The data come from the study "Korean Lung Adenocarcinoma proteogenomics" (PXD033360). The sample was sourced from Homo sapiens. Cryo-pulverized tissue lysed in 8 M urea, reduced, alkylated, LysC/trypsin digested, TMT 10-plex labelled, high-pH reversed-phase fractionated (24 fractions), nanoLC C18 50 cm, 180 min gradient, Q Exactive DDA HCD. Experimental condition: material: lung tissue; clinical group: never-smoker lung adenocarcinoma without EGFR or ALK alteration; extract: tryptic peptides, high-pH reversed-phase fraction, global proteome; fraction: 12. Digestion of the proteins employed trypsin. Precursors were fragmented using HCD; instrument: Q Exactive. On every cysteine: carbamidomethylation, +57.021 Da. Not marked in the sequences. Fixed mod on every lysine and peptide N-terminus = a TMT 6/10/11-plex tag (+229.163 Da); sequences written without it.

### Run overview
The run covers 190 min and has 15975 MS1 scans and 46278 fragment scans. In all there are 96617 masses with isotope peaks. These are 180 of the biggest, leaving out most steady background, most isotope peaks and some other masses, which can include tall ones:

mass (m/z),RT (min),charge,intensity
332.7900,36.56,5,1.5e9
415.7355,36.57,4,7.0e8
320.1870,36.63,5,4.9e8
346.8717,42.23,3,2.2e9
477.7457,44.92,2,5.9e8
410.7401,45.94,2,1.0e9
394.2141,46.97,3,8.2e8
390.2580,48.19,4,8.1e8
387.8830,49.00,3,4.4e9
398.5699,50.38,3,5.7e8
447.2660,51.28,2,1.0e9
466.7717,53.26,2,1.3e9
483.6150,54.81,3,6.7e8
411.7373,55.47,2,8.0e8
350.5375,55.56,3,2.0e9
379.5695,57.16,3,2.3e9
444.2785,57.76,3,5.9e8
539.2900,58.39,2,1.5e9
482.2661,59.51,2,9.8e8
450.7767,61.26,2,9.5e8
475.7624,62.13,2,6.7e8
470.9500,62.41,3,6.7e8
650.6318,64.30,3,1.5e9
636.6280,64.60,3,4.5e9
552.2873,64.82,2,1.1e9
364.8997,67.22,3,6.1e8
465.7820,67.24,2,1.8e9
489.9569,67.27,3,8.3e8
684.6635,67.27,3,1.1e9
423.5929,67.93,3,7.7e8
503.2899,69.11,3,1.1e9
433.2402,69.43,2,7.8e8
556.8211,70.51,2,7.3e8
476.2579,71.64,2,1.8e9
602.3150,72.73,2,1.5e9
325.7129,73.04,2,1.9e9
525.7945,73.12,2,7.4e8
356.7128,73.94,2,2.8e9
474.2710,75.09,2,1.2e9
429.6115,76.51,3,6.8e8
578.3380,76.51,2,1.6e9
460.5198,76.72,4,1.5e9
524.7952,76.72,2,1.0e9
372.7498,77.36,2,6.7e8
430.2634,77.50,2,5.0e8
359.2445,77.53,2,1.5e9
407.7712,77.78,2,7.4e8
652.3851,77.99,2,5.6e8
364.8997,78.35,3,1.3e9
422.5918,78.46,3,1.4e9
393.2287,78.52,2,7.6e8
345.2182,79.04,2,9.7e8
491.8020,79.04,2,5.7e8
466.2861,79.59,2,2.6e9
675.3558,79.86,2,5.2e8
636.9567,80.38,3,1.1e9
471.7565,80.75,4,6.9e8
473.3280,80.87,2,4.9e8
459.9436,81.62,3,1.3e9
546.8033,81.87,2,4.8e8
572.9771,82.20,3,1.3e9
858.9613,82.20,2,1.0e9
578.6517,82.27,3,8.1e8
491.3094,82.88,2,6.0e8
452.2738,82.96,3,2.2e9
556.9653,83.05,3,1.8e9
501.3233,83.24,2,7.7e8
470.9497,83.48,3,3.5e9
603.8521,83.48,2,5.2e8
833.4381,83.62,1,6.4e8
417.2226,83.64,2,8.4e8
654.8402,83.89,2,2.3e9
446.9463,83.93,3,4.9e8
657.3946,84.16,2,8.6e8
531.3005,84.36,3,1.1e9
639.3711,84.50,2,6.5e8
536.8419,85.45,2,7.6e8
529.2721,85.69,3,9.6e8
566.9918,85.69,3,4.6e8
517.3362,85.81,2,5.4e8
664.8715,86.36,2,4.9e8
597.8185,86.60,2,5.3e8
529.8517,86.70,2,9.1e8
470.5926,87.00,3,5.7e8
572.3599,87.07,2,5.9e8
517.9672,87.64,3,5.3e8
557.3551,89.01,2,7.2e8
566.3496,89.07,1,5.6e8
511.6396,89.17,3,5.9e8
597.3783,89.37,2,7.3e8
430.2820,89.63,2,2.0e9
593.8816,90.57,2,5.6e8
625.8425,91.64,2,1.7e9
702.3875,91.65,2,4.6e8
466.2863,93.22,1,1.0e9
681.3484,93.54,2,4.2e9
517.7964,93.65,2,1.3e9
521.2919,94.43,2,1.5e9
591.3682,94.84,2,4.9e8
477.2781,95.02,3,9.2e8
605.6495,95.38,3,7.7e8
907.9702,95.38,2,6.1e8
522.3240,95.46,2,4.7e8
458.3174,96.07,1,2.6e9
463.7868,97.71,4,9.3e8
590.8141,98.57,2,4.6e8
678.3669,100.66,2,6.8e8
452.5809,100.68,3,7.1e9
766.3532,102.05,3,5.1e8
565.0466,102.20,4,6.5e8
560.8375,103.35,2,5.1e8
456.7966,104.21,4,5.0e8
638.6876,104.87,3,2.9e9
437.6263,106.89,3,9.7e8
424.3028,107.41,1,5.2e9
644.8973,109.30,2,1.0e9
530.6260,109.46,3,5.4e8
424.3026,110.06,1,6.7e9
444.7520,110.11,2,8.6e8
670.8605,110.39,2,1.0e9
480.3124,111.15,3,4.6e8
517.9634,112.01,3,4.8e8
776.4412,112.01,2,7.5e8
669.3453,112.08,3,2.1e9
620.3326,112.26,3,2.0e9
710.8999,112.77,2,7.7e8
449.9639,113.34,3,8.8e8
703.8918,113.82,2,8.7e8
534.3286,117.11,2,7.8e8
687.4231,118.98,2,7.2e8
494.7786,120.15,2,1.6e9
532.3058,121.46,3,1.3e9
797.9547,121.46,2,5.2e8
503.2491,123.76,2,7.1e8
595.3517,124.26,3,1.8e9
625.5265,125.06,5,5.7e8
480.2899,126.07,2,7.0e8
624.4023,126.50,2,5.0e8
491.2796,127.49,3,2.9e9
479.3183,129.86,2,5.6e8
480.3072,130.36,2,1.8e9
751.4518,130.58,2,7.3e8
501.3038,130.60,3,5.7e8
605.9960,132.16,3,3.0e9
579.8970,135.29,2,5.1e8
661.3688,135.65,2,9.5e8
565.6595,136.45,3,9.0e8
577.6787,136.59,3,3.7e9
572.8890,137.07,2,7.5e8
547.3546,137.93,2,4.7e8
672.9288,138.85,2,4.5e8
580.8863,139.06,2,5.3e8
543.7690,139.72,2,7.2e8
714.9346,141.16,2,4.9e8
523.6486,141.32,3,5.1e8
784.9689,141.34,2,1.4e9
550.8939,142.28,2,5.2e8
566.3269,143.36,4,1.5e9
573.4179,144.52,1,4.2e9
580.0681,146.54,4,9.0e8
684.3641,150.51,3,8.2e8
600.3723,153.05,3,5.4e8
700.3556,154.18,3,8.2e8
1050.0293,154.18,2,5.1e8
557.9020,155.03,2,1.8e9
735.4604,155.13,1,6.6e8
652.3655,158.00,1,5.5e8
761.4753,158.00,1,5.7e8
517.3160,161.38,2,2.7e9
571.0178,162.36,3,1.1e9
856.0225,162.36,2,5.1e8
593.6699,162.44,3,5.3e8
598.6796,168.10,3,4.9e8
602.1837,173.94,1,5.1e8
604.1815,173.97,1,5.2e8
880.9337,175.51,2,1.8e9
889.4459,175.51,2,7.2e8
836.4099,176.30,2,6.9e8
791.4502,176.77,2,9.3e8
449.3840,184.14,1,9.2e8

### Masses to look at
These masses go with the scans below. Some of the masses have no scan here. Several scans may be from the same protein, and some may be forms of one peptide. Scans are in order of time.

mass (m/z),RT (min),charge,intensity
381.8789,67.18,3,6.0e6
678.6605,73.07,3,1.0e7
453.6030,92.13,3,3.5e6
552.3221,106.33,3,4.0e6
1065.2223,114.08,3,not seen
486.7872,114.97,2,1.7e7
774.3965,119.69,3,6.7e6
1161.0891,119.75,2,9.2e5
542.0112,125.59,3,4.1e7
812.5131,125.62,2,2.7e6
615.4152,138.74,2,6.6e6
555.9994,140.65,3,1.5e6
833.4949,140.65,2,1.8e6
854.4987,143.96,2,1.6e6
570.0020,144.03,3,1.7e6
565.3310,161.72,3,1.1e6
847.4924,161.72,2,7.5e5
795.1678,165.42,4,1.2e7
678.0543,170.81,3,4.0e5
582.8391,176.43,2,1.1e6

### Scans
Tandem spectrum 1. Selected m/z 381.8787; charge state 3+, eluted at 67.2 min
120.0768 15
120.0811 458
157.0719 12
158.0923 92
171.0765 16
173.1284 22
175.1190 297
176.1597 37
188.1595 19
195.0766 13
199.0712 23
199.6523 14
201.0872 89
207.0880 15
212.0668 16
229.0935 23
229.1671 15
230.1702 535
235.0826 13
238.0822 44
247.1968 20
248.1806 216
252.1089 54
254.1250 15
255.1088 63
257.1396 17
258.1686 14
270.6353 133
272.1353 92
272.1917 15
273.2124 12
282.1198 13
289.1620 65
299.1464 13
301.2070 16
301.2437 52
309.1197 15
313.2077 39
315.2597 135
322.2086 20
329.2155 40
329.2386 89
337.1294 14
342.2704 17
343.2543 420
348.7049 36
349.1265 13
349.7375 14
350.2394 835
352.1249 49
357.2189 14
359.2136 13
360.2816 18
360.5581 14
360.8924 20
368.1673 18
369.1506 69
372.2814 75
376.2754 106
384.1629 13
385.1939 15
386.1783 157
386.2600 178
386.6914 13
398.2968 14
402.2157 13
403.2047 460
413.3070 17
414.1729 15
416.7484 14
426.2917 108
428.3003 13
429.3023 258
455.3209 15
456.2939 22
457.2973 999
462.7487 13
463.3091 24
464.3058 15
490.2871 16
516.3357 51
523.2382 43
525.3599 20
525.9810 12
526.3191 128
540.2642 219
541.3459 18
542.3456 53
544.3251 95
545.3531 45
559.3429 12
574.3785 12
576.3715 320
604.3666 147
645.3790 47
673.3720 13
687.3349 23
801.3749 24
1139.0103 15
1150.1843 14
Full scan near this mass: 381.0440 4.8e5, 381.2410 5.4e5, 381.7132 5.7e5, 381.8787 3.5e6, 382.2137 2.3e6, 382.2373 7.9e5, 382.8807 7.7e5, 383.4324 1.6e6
Candidate peptides: {"LNFHNNR": "near certain, 99%"}
Ions assigned: 120.0811 (imm. F); 158.0923 (y1-NH3); 175.1190 (y1); 229.0935 (int(NN)); 230.1702 (tag ion); 252.1089 (int(HN)); 270.6353 (y4 2+); 272.1353 (y2-NH3); 289.1620 (y2); 315.2597 (a1); 343.2543 (b1); 385.1939 (y3-H2O); 386.1783 (y3-NH3); 403.2047 (y3); 429.3023 (a2); 457.2973 (b2); 523.2382 (y4-NH3); 540.2642 (y4); 576.3715 (a3); 604.3666 (b3); 687.3349 (y5); 801.3749 (y6)

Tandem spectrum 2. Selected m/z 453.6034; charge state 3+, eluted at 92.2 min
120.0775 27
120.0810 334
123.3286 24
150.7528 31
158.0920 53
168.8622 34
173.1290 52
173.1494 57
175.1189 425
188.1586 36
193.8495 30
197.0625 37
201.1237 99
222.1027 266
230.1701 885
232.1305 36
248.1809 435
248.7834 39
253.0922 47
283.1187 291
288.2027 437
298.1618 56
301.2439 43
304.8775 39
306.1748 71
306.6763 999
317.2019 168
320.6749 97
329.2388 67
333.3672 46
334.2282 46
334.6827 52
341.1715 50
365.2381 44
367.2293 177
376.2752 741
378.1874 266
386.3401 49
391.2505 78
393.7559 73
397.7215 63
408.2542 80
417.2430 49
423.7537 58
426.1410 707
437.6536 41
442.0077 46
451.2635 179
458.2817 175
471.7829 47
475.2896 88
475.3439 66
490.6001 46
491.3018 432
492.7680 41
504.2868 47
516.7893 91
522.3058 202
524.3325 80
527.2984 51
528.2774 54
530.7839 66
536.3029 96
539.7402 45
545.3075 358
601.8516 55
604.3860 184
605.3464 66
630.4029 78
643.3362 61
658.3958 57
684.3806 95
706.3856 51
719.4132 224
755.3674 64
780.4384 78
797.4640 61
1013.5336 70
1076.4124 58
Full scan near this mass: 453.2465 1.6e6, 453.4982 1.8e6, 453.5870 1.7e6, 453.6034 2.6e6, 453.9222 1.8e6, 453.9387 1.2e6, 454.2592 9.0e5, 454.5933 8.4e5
Candidate peptides: {"VESLRQELR": "near certain, 99%"}
Ions assigned: 158.0920 (y1-NH3); 175.1189 (y1); 230.1701 (tag ion); 288.2027 (y2); 301.2439 (a1); 329.2388 (b1); 417.2430 (y3); 451.2635 (y7 2+); 458.2817 (b2); 471.7829 (b6 2+); 527.2984 (b3-H2O); 528.2774 (y4-NH3); 536.3029 (b7 2+); 545.3075 (b3); 630.4029 (a4); 658.3958 (b4); 684.3806 (y5-NH3); 797.4640 (b5-NH3); 1013.5336 (y8-NH3)

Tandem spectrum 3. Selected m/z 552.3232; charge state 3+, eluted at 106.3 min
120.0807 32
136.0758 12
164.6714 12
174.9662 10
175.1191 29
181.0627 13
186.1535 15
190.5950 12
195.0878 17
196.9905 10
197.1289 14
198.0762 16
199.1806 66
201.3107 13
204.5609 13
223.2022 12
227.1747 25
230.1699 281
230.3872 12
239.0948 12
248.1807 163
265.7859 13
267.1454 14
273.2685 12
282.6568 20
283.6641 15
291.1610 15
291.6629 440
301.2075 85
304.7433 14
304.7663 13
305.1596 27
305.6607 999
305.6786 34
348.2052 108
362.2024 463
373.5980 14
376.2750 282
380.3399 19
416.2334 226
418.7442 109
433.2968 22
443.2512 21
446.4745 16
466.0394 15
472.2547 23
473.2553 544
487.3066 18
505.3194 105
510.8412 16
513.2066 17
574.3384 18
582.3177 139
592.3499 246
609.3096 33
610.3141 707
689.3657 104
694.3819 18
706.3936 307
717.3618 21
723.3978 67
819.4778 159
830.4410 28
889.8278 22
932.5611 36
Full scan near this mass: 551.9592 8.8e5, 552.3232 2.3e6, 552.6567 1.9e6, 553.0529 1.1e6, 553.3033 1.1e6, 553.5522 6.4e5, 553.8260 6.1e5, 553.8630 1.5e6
Candidate peptides: {"AN(deam)GHLLLNSEK": "near certain, 99%"}
Ions assigned: 195.0878 (int(GH)); 199.1806 (int(LL-CO)); 227.1747 (int(LL)); 230.1699 (tag ion); 301.2075 (b1); 305.6607 (b4 2+); 362.2024 (b5 2+); 376.2750 (y1); 416.2334 (b2); 418.7442 (b6 2+); 473.2553 (b3); 487.3066 (y2-H2O); 505.3194 (y2); 574.3384 (y3-H2O); 582.3177 (a4); 592.3499 (y3); 610.3141 (b4); 689.3657 (y4-NH3); 706.3936 (y4); 723.3978 (b5); 819.4778 (y5); 932.5611 (y6)

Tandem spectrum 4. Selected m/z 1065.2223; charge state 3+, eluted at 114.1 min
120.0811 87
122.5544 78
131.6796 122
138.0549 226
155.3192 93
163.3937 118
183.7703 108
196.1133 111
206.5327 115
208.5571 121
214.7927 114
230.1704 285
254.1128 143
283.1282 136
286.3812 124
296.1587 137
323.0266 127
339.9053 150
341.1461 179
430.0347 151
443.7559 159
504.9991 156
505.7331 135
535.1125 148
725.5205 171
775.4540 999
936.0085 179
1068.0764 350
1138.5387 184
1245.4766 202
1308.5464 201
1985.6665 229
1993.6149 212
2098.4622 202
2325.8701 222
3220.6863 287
Candidate peptides: unidentified

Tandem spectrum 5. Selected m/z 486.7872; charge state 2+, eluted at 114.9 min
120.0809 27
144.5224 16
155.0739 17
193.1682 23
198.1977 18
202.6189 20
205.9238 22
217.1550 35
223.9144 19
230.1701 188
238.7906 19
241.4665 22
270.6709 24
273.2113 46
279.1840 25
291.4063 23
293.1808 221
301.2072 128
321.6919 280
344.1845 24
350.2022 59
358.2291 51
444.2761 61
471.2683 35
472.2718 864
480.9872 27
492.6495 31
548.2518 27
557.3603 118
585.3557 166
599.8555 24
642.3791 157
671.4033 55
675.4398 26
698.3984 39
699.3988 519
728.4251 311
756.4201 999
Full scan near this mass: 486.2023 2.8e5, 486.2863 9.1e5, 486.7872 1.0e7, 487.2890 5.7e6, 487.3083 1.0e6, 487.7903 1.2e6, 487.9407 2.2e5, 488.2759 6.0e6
Candidate peptides: {"AGNLGGGVV": "near certain, 99%"}
Ions assigned: 217.1550 (y2); 230.1701 (tag ion); 273.2113 (a1); 301.2072 (b1); 358.2291 (b2); 444.2761 (a3); 472.2718 (b3); 557.3603 (a4); 585.3557 (b4); 642.3791 (b5); 671.4033 (a6); 699.3988 (b6); 728.4251 (a7); 756.4201 (b7)

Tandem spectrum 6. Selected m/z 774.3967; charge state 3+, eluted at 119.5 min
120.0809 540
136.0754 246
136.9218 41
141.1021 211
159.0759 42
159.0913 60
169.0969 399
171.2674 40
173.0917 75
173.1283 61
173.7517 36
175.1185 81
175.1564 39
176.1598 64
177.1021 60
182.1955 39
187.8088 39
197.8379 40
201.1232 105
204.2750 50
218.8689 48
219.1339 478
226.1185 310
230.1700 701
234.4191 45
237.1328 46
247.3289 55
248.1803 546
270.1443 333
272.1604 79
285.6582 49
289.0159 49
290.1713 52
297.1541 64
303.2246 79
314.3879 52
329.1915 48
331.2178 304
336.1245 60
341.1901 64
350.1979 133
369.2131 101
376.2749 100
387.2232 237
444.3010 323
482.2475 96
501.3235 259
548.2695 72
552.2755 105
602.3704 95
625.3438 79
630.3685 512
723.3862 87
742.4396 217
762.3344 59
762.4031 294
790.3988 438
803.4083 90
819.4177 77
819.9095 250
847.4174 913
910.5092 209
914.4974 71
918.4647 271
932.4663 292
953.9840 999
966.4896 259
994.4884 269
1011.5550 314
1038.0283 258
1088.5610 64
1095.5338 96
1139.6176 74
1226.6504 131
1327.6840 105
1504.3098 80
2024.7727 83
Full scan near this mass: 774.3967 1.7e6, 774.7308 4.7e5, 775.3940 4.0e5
Candidate peptides: {"TLGECGFTSQTARPQAPATV": "near certain, 99%"}
Ions assigned: 120.0809 (imm. F); 141.1021 (int(AP-CO)); 169.0969 (int(AP)); 173.0917 (int(TA)); 201.1232 (y2-H2O); 219.1339 (y2); 226.1185 (int(PQ)); 230.1700 (tag ion); 270.1443 (int(PAT)); 272.1604 (y3-H2O); 290.1713 (y3); 297.1541 (int(PQA)); 303.2246 (a1); 329.1915 (int(TAR)); 331.2178 (b1); 369.2131 (y4-H2O); 387.2232 (y4); 444.3010 (b2); 501.3235 (b3); 602.3704 (a4); 630.3685 (b4); 762.4031 (a5); 790.3988 (b5); 819.4177 (a6); 819.9095 (b13 2+); 847.4174 (b6); 910.5092 (y9); 932.4663 (b15 2+); 966.4896 (a7); 994.4884 (b7); 1011.5550 (y10); 1095.5338 (b8); 1139.6176 (y11); 1226.6504 (y12)

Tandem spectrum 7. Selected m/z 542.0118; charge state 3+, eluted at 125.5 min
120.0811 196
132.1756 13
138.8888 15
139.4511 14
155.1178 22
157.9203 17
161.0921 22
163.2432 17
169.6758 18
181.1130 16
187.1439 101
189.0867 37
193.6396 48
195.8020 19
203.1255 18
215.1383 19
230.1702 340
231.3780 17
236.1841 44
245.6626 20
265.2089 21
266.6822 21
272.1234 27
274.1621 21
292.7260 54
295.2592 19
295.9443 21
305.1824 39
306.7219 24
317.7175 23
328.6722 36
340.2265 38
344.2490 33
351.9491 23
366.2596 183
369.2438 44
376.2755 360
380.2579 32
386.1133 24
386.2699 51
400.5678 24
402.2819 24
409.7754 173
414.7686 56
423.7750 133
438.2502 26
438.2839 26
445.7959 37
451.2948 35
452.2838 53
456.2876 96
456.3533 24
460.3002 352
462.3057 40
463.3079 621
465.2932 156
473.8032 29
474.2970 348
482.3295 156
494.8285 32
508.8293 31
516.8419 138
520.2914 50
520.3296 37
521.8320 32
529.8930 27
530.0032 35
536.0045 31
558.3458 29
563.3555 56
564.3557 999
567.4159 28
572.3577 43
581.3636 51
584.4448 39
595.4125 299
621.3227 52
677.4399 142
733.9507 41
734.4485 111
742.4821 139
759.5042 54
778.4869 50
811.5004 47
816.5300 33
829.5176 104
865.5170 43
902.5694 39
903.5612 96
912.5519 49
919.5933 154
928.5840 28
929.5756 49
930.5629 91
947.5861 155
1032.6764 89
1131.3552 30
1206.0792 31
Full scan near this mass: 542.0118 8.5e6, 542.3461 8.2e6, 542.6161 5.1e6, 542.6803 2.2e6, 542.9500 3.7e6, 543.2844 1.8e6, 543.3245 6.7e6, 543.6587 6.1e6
Candidate peptides: {"RLIFSTITSK": "near certain, 99%"}
Ions assigned: 120.0811 (imm. F); 161.0921 (int(ST-CO)); 187.1439 (int(TI-CO)); 189.0867 (int(ST)); 193.6396 (b1 2+); 215.1383 (int(TI)); 230.1702 (tag ion); 306.7219 (b3 2+); 376.2755 (y1); 380.2579 (b4 2+); 386.2699 (b1); 414.7686 (b5-H2O 2+); 423.7750 (b5 2+); 463.3079 (y2); 465.2932 (b6-H2O 2+); 474.2970 (b6 2+); 482.3295 (b2-NH3); 521.8320 (b7-H2O 2+); 536.0045 (p-H2O 3+); 564.3557 (y3); 572.3577 (b8-H2O 2+); 581.3636 (b8 2+); 584.4448 (a3); 595.4125 (b3-NH3); 677.4399 (y4); 742.4821 (b4-NH3); 759.5042 (b4); 778.4869 (y5); 829.5176 (b5-NH3); 865.5170 (y6); 919.5933 (a6); 929.5756 (b6-H2O); 930.5629 (b6-NH3); 947.5861 (b6)

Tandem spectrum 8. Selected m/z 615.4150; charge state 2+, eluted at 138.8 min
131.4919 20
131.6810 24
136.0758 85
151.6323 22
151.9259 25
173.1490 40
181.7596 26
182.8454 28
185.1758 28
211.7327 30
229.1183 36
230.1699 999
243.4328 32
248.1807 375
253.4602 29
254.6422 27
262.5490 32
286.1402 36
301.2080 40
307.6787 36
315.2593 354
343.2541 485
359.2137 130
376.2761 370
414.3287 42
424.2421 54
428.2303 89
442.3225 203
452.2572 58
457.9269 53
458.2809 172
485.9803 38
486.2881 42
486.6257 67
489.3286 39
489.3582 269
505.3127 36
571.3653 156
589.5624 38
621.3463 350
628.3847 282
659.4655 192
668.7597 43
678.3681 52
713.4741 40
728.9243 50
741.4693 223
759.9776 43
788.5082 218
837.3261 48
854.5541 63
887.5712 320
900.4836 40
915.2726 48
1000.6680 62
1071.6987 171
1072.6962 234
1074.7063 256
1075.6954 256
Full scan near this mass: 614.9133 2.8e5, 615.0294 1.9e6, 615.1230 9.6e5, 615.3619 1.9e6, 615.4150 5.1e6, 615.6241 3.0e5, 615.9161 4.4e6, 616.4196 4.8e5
Candidate peptides: {"IVEGILK": "near certain, 99%"}
Ions assigned: 229.1183 (int(VE)); 230.1699 (tag ion); 286.1402 (int(VEG)); 315.2593 (a1); 343.2541 (b1); 376.2761 (y1); 414.3287 (a2); 442.3225 (b2); 489.3582 (y2); 571.3653 (b3); 628.3847 (b4); 659.4655 (y4); 713.4741 (a5); 741.4693 (b5); 788.5082 (y5); 854.5541 (b6); 887.5712 (y6)

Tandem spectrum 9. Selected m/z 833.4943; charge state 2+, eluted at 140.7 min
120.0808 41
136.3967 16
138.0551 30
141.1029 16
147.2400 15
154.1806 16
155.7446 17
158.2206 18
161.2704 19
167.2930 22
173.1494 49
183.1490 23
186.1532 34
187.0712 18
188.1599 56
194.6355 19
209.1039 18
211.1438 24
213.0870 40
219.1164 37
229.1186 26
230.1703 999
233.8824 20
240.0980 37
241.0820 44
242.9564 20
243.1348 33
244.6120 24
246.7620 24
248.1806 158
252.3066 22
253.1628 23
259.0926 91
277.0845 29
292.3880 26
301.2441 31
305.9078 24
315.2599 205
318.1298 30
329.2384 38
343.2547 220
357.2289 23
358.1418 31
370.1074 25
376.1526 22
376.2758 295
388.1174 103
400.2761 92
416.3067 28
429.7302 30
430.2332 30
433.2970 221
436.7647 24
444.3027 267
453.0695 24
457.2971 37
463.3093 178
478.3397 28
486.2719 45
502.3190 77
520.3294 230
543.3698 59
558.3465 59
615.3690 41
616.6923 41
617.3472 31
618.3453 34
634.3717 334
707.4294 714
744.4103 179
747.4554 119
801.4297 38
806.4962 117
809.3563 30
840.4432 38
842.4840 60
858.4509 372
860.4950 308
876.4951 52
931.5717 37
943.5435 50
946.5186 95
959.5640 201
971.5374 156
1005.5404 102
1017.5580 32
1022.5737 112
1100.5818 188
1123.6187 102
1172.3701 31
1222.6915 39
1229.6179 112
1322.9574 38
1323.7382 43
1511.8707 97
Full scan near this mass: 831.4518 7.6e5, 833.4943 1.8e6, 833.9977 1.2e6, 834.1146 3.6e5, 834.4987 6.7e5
Candidate peptides: {"ITVTSEVPFSK": "near certain, 99%"}
Ions assigned: 120.0808 (imm. F); 230.1703 (tag ion); 315.2599 (a1); 318.1298 (int(TSE)); 343.2547 (b1); 376.2758 (y1); 416.3067 (a2); 444.3027 (b2); 463.3093 (y2); 543.3698 (b3); 707.4294 (y4); 806.4962 (y5); 842.4840 (b6-H2O); 860.4950 (b6); 931.5717 (a7); 959.5640 (b7); 1005.5404 (y7-NH3); 1022.5737 (y7); 1123.6187 (y8); 1222.6915 (y9); 1323.7382 (y10)

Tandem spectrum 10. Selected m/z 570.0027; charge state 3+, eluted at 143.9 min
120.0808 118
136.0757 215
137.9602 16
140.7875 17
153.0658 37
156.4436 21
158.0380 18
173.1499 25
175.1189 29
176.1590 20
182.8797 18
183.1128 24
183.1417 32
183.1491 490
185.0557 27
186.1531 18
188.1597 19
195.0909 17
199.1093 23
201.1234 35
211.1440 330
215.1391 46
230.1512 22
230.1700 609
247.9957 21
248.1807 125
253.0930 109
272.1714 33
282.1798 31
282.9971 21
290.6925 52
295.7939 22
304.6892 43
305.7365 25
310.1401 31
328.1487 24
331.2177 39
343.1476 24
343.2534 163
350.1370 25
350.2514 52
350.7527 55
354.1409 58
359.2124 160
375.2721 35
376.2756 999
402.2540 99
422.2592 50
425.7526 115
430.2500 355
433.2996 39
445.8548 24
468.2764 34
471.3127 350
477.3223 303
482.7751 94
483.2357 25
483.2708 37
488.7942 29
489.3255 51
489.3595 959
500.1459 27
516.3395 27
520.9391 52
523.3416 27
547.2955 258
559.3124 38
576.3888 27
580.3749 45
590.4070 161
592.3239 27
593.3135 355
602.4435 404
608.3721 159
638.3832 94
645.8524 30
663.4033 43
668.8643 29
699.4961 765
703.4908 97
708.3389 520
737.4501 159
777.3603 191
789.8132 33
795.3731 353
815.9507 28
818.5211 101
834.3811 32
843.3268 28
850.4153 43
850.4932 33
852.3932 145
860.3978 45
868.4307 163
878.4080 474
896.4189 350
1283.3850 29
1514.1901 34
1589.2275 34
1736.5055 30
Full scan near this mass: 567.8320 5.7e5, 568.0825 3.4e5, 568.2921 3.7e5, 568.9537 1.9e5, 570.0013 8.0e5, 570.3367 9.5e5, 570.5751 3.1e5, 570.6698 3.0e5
Candidate peptides: {"EAYDSTLPLIK": "near certain, 99%"}
Ions assigned: 136.0757 (imm. Y); 183.1491 (int(LP-CO)); 211.1440 (int(LP)); 215.1391 (int(TL)); 230.1700 (tag ion); 331.2177 (a1); 350.1370 (int(AYD)); 350.2514 (y4 2+); 359.2124 (b1); 376.2756 (y1); 402.2540 (a2); 430.2500 (b2); 489.3595 (y2); 593.3135 (b3); 602.4435 (y3); 699.4961 (y4); 708.3389 (b4); 777.3603 (b5-H2O); 795.3731 (b5); 878.4080 (b6-H2O); 896.4189 (b6)

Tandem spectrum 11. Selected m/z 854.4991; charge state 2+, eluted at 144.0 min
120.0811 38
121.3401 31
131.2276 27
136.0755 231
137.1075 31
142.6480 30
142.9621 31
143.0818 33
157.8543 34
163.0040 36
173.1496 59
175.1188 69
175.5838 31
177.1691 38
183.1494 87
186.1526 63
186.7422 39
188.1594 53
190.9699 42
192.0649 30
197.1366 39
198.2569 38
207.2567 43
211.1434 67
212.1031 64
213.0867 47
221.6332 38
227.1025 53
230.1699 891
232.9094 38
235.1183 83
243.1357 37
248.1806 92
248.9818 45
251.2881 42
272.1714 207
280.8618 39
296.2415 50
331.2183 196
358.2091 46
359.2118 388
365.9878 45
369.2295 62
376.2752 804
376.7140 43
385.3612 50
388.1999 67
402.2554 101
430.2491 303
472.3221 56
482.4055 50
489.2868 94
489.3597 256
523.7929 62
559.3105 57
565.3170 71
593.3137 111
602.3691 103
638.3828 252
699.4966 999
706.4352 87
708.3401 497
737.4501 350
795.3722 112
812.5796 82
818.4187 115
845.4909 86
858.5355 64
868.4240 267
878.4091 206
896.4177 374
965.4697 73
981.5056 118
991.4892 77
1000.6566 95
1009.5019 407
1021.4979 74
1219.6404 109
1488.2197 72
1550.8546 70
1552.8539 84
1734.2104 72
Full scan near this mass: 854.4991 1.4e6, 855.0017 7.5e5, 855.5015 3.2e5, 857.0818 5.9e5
Same neutral mass as scan 10, in a different charge state and at about the same time. The peaks in common include scan 10's b2, b3, b4, b5, b6, y1, y2 and y4.
Candidate peptides: {"EAYDSTLPLIK": "near certain, 99%"}
Ions assigned: 136.0755 (imm. Y); 183.1494 (int(LP-CO)); 211.1434 (int(LP)); 230.1699 (tag ion); 331.2183 (a1); 359.2118 (b1); 376.2752 (y1); 402.2554 (a2); 430.2491 (b2); 489.3597 (y2); 565.3170 (a3); 593.3137 (b3); 699.4966 (y4); 708.3401 (b4); 795.3722 (b5); 812.5796 (y5); 845.4909 (p-H2O 2+); 868.4240 (a6); 878.4091 (b6-H2O); 896.4177 (b6); 981.5056 (a7); 991.4892 (b7-H2O); 1000.6566 (y7); 1009.5019 (b7); 1219.6404 (b9)

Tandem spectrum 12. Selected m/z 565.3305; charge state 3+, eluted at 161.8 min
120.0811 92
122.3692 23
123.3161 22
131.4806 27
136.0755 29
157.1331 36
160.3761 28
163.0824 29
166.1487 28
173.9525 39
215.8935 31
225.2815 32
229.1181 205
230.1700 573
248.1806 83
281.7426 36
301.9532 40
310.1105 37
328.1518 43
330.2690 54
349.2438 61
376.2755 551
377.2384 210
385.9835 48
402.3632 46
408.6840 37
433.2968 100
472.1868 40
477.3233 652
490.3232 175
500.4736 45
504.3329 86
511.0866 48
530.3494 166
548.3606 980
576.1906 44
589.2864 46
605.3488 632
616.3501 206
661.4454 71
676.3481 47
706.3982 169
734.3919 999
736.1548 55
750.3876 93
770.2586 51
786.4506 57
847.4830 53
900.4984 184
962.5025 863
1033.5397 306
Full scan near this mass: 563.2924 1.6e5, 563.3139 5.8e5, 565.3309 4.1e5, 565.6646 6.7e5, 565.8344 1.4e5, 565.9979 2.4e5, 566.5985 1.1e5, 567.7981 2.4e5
Candidate peptides: {"FIDEIDAIATK": "near certain, 99%"}
Ions assigned: 120.0811 (imm. F); 229.1181 (int(ID)); 230.1700 (tag ion); 349.2438 (a1); 376.2755 (y1); 377.2384 (b1); 477.3233 (y2); 490.3232 (b2); 530.3494 (y3-H2O); 548.3606 (y3); 605.3488 (b3); 661.4454 (y4); 706.3982 (a4); 734.3919 (b4); 847.4830 (b5); 962.5025 (b6); 1033.5397 (b7)

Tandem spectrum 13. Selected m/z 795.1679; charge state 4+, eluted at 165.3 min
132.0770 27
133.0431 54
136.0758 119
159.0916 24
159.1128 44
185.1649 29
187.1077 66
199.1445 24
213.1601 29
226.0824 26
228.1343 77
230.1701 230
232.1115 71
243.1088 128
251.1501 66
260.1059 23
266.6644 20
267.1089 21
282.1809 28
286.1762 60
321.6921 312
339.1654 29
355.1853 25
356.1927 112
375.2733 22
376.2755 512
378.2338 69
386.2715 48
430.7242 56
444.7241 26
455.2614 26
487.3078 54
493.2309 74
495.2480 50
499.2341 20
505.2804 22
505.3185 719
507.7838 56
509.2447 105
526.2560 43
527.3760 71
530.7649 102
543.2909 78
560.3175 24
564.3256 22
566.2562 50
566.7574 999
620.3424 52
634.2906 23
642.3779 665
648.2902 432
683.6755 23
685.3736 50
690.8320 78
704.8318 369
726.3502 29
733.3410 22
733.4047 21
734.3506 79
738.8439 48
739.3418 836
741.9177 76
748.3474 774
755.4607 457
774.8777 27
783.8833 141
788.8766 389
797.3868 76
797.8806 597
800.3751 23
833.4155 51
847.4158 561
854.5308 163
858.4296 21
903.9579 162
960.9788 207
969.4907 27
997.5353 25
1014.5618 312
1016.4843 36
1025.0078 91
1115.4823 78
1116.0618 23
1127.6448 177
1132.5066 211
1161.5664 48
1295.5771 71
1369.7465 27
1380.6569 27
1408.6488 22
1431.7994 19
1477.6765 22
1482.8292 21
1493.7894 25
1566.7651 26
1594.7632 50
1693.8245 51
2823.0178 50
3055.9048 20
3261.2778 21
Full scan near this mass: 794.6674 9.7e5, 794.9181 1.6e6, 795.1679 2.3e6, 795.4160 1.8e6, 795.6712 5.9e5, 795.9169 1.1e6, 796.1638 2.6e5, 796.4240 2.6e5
Candidate peptides: unassigned

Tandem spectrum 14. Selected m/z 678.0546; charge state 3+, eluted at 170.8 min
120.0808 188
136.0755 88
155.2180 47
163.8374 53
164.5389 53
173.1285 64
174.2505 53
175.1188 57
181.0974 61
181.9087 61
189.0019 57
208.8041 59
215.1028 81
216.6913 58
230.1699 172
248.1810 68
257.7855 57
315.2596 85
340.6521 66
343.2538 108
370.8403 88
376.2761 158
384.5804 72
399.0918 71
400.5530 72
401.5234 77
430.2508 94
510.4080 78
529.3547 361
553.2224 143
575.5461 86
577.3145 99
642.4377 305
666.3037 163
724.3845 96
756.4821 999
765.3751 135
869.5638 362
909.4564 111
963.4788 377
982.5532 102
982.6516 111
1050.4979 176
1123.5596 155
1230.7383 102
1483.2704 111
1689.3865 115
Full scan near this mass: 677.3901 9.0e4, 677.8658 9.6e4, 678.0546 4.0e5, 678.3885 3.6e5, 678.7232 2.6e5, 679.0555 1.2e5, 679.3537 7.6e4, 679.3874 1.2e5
Candidate peptides: {"LVSLNLLSPTVLSMCR": "near certain, 99%"}
Ions assigned: 175.1188 (y1); 230.1699 (tag ion); 315.2596 (a1); 343.2538 (b1); 529.3547 (b3); 553.2224 (y4); 642.4377 (b4); 666.3037 (y5); 756.4821 (b5); 765.3751 (y6); 869.5638 (b6); 963.4788 (y8); 982.6516 (b7); 1050.4979 (y9)

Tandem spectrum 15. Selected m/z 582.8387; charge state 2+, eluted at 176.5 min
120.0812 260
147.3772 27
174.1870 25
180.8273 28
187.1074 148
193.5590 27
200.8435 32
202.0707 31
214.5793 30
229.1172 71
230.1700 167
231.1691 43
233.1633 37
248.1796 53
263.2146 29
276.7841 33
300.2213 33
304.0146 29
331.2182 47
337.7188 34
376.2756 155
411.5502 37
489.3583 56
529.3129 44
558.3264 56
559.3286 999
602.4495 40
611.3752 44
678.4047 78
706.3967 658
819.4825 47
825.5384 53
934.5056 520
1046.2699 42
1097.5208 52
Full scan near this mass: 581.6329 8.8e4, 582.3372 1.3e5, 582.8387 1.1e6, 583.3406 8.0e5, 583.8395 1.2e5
Candidate peptides: {"TLDFIDVL": "very likely, 95%"}
Ions assigned: 120.0812 (imm. F); 229.1172 (int(LD)); 230.1700 (tag ion); 231.1691 (y2); 331.2182 (b1); 559.3286 (b3); 678.4047 (a4); 706.3967 (b4); 819.4825 (b5); 934.5056 (b6)

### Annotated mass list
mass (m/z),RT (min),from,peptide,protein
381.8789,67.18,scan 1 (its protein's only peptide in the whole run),LNFHNNR,FRMD6 (rests on one peptide)
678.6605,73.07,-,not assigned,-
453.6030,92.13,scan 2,VESLRQELR,CDC42BPA
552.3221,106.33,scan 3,AN(deam)GHLLLNSEK,LARS1
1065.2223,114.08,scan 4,not assigned,-
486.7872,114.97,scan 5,AGNLGGGVV,RPL22
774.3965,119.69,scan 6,TLGECGFTSQTARPQAPATV,ELOB
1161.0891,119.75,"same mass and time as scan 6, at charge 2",TLGECGFTSQTARPQAPATV,ELOB
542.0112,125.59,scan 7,RLIFSTITSK,PSMC4
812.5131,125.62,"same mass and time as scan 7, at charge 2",RLIFSTITSK,PSMC4
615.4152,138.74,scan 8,IVEGILK,ELOB
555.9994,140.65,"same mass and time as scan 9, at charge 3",ITVTSEVPFSK,RPL22
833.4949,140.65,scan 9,ITVTSEVPFSK,RPL22
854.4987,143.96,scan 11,EAYDSTLPLIK,CDC42BPA
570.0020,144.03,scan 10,EAYDSTLPLIK,CDC42BPA
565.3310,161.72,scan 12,FIDEIDAIATK,PSMC4
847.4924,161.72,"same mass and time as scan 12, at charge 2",FIDEIDAIATK,PSMC4
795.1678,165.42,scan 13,not assigned,-
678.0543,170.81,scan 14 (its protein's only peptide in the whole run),LVSLNLLSPTVLSMCR,ALKBH4 (rests on one peptide)
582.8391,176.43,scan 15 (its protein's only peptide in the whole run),TLDFIDVL,CYP4F2 (or a close relative) (rests on one peptide)

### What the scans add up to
- Scans 2, 10 and 11: 2 peptides of Serine/threonine-protein kinase MRCK alpha (CDC42BPA, Q5VT25). These scans cover residues 614-622 and 1218-1228 of its 1732 residues.
- Scans 5 and 9: 2 peptides of Large ribosomal subunit protein eL22 (RPL22, P35268). These scans cover residues 53-61 and 70-80 of its 128 residues.
- Scans 6 and 8: 2 peptides of Elongin-B (ELOB, Q15370). These scans cover residues 30-36 and 56-75 of its 118 residues.
- Scans 7 and 12: 2 peptides of 26S proteasome regulatory subunit 6B (PSMC4, P43686). These scans cover residues 263-273 and 342-351 of its 418 residues.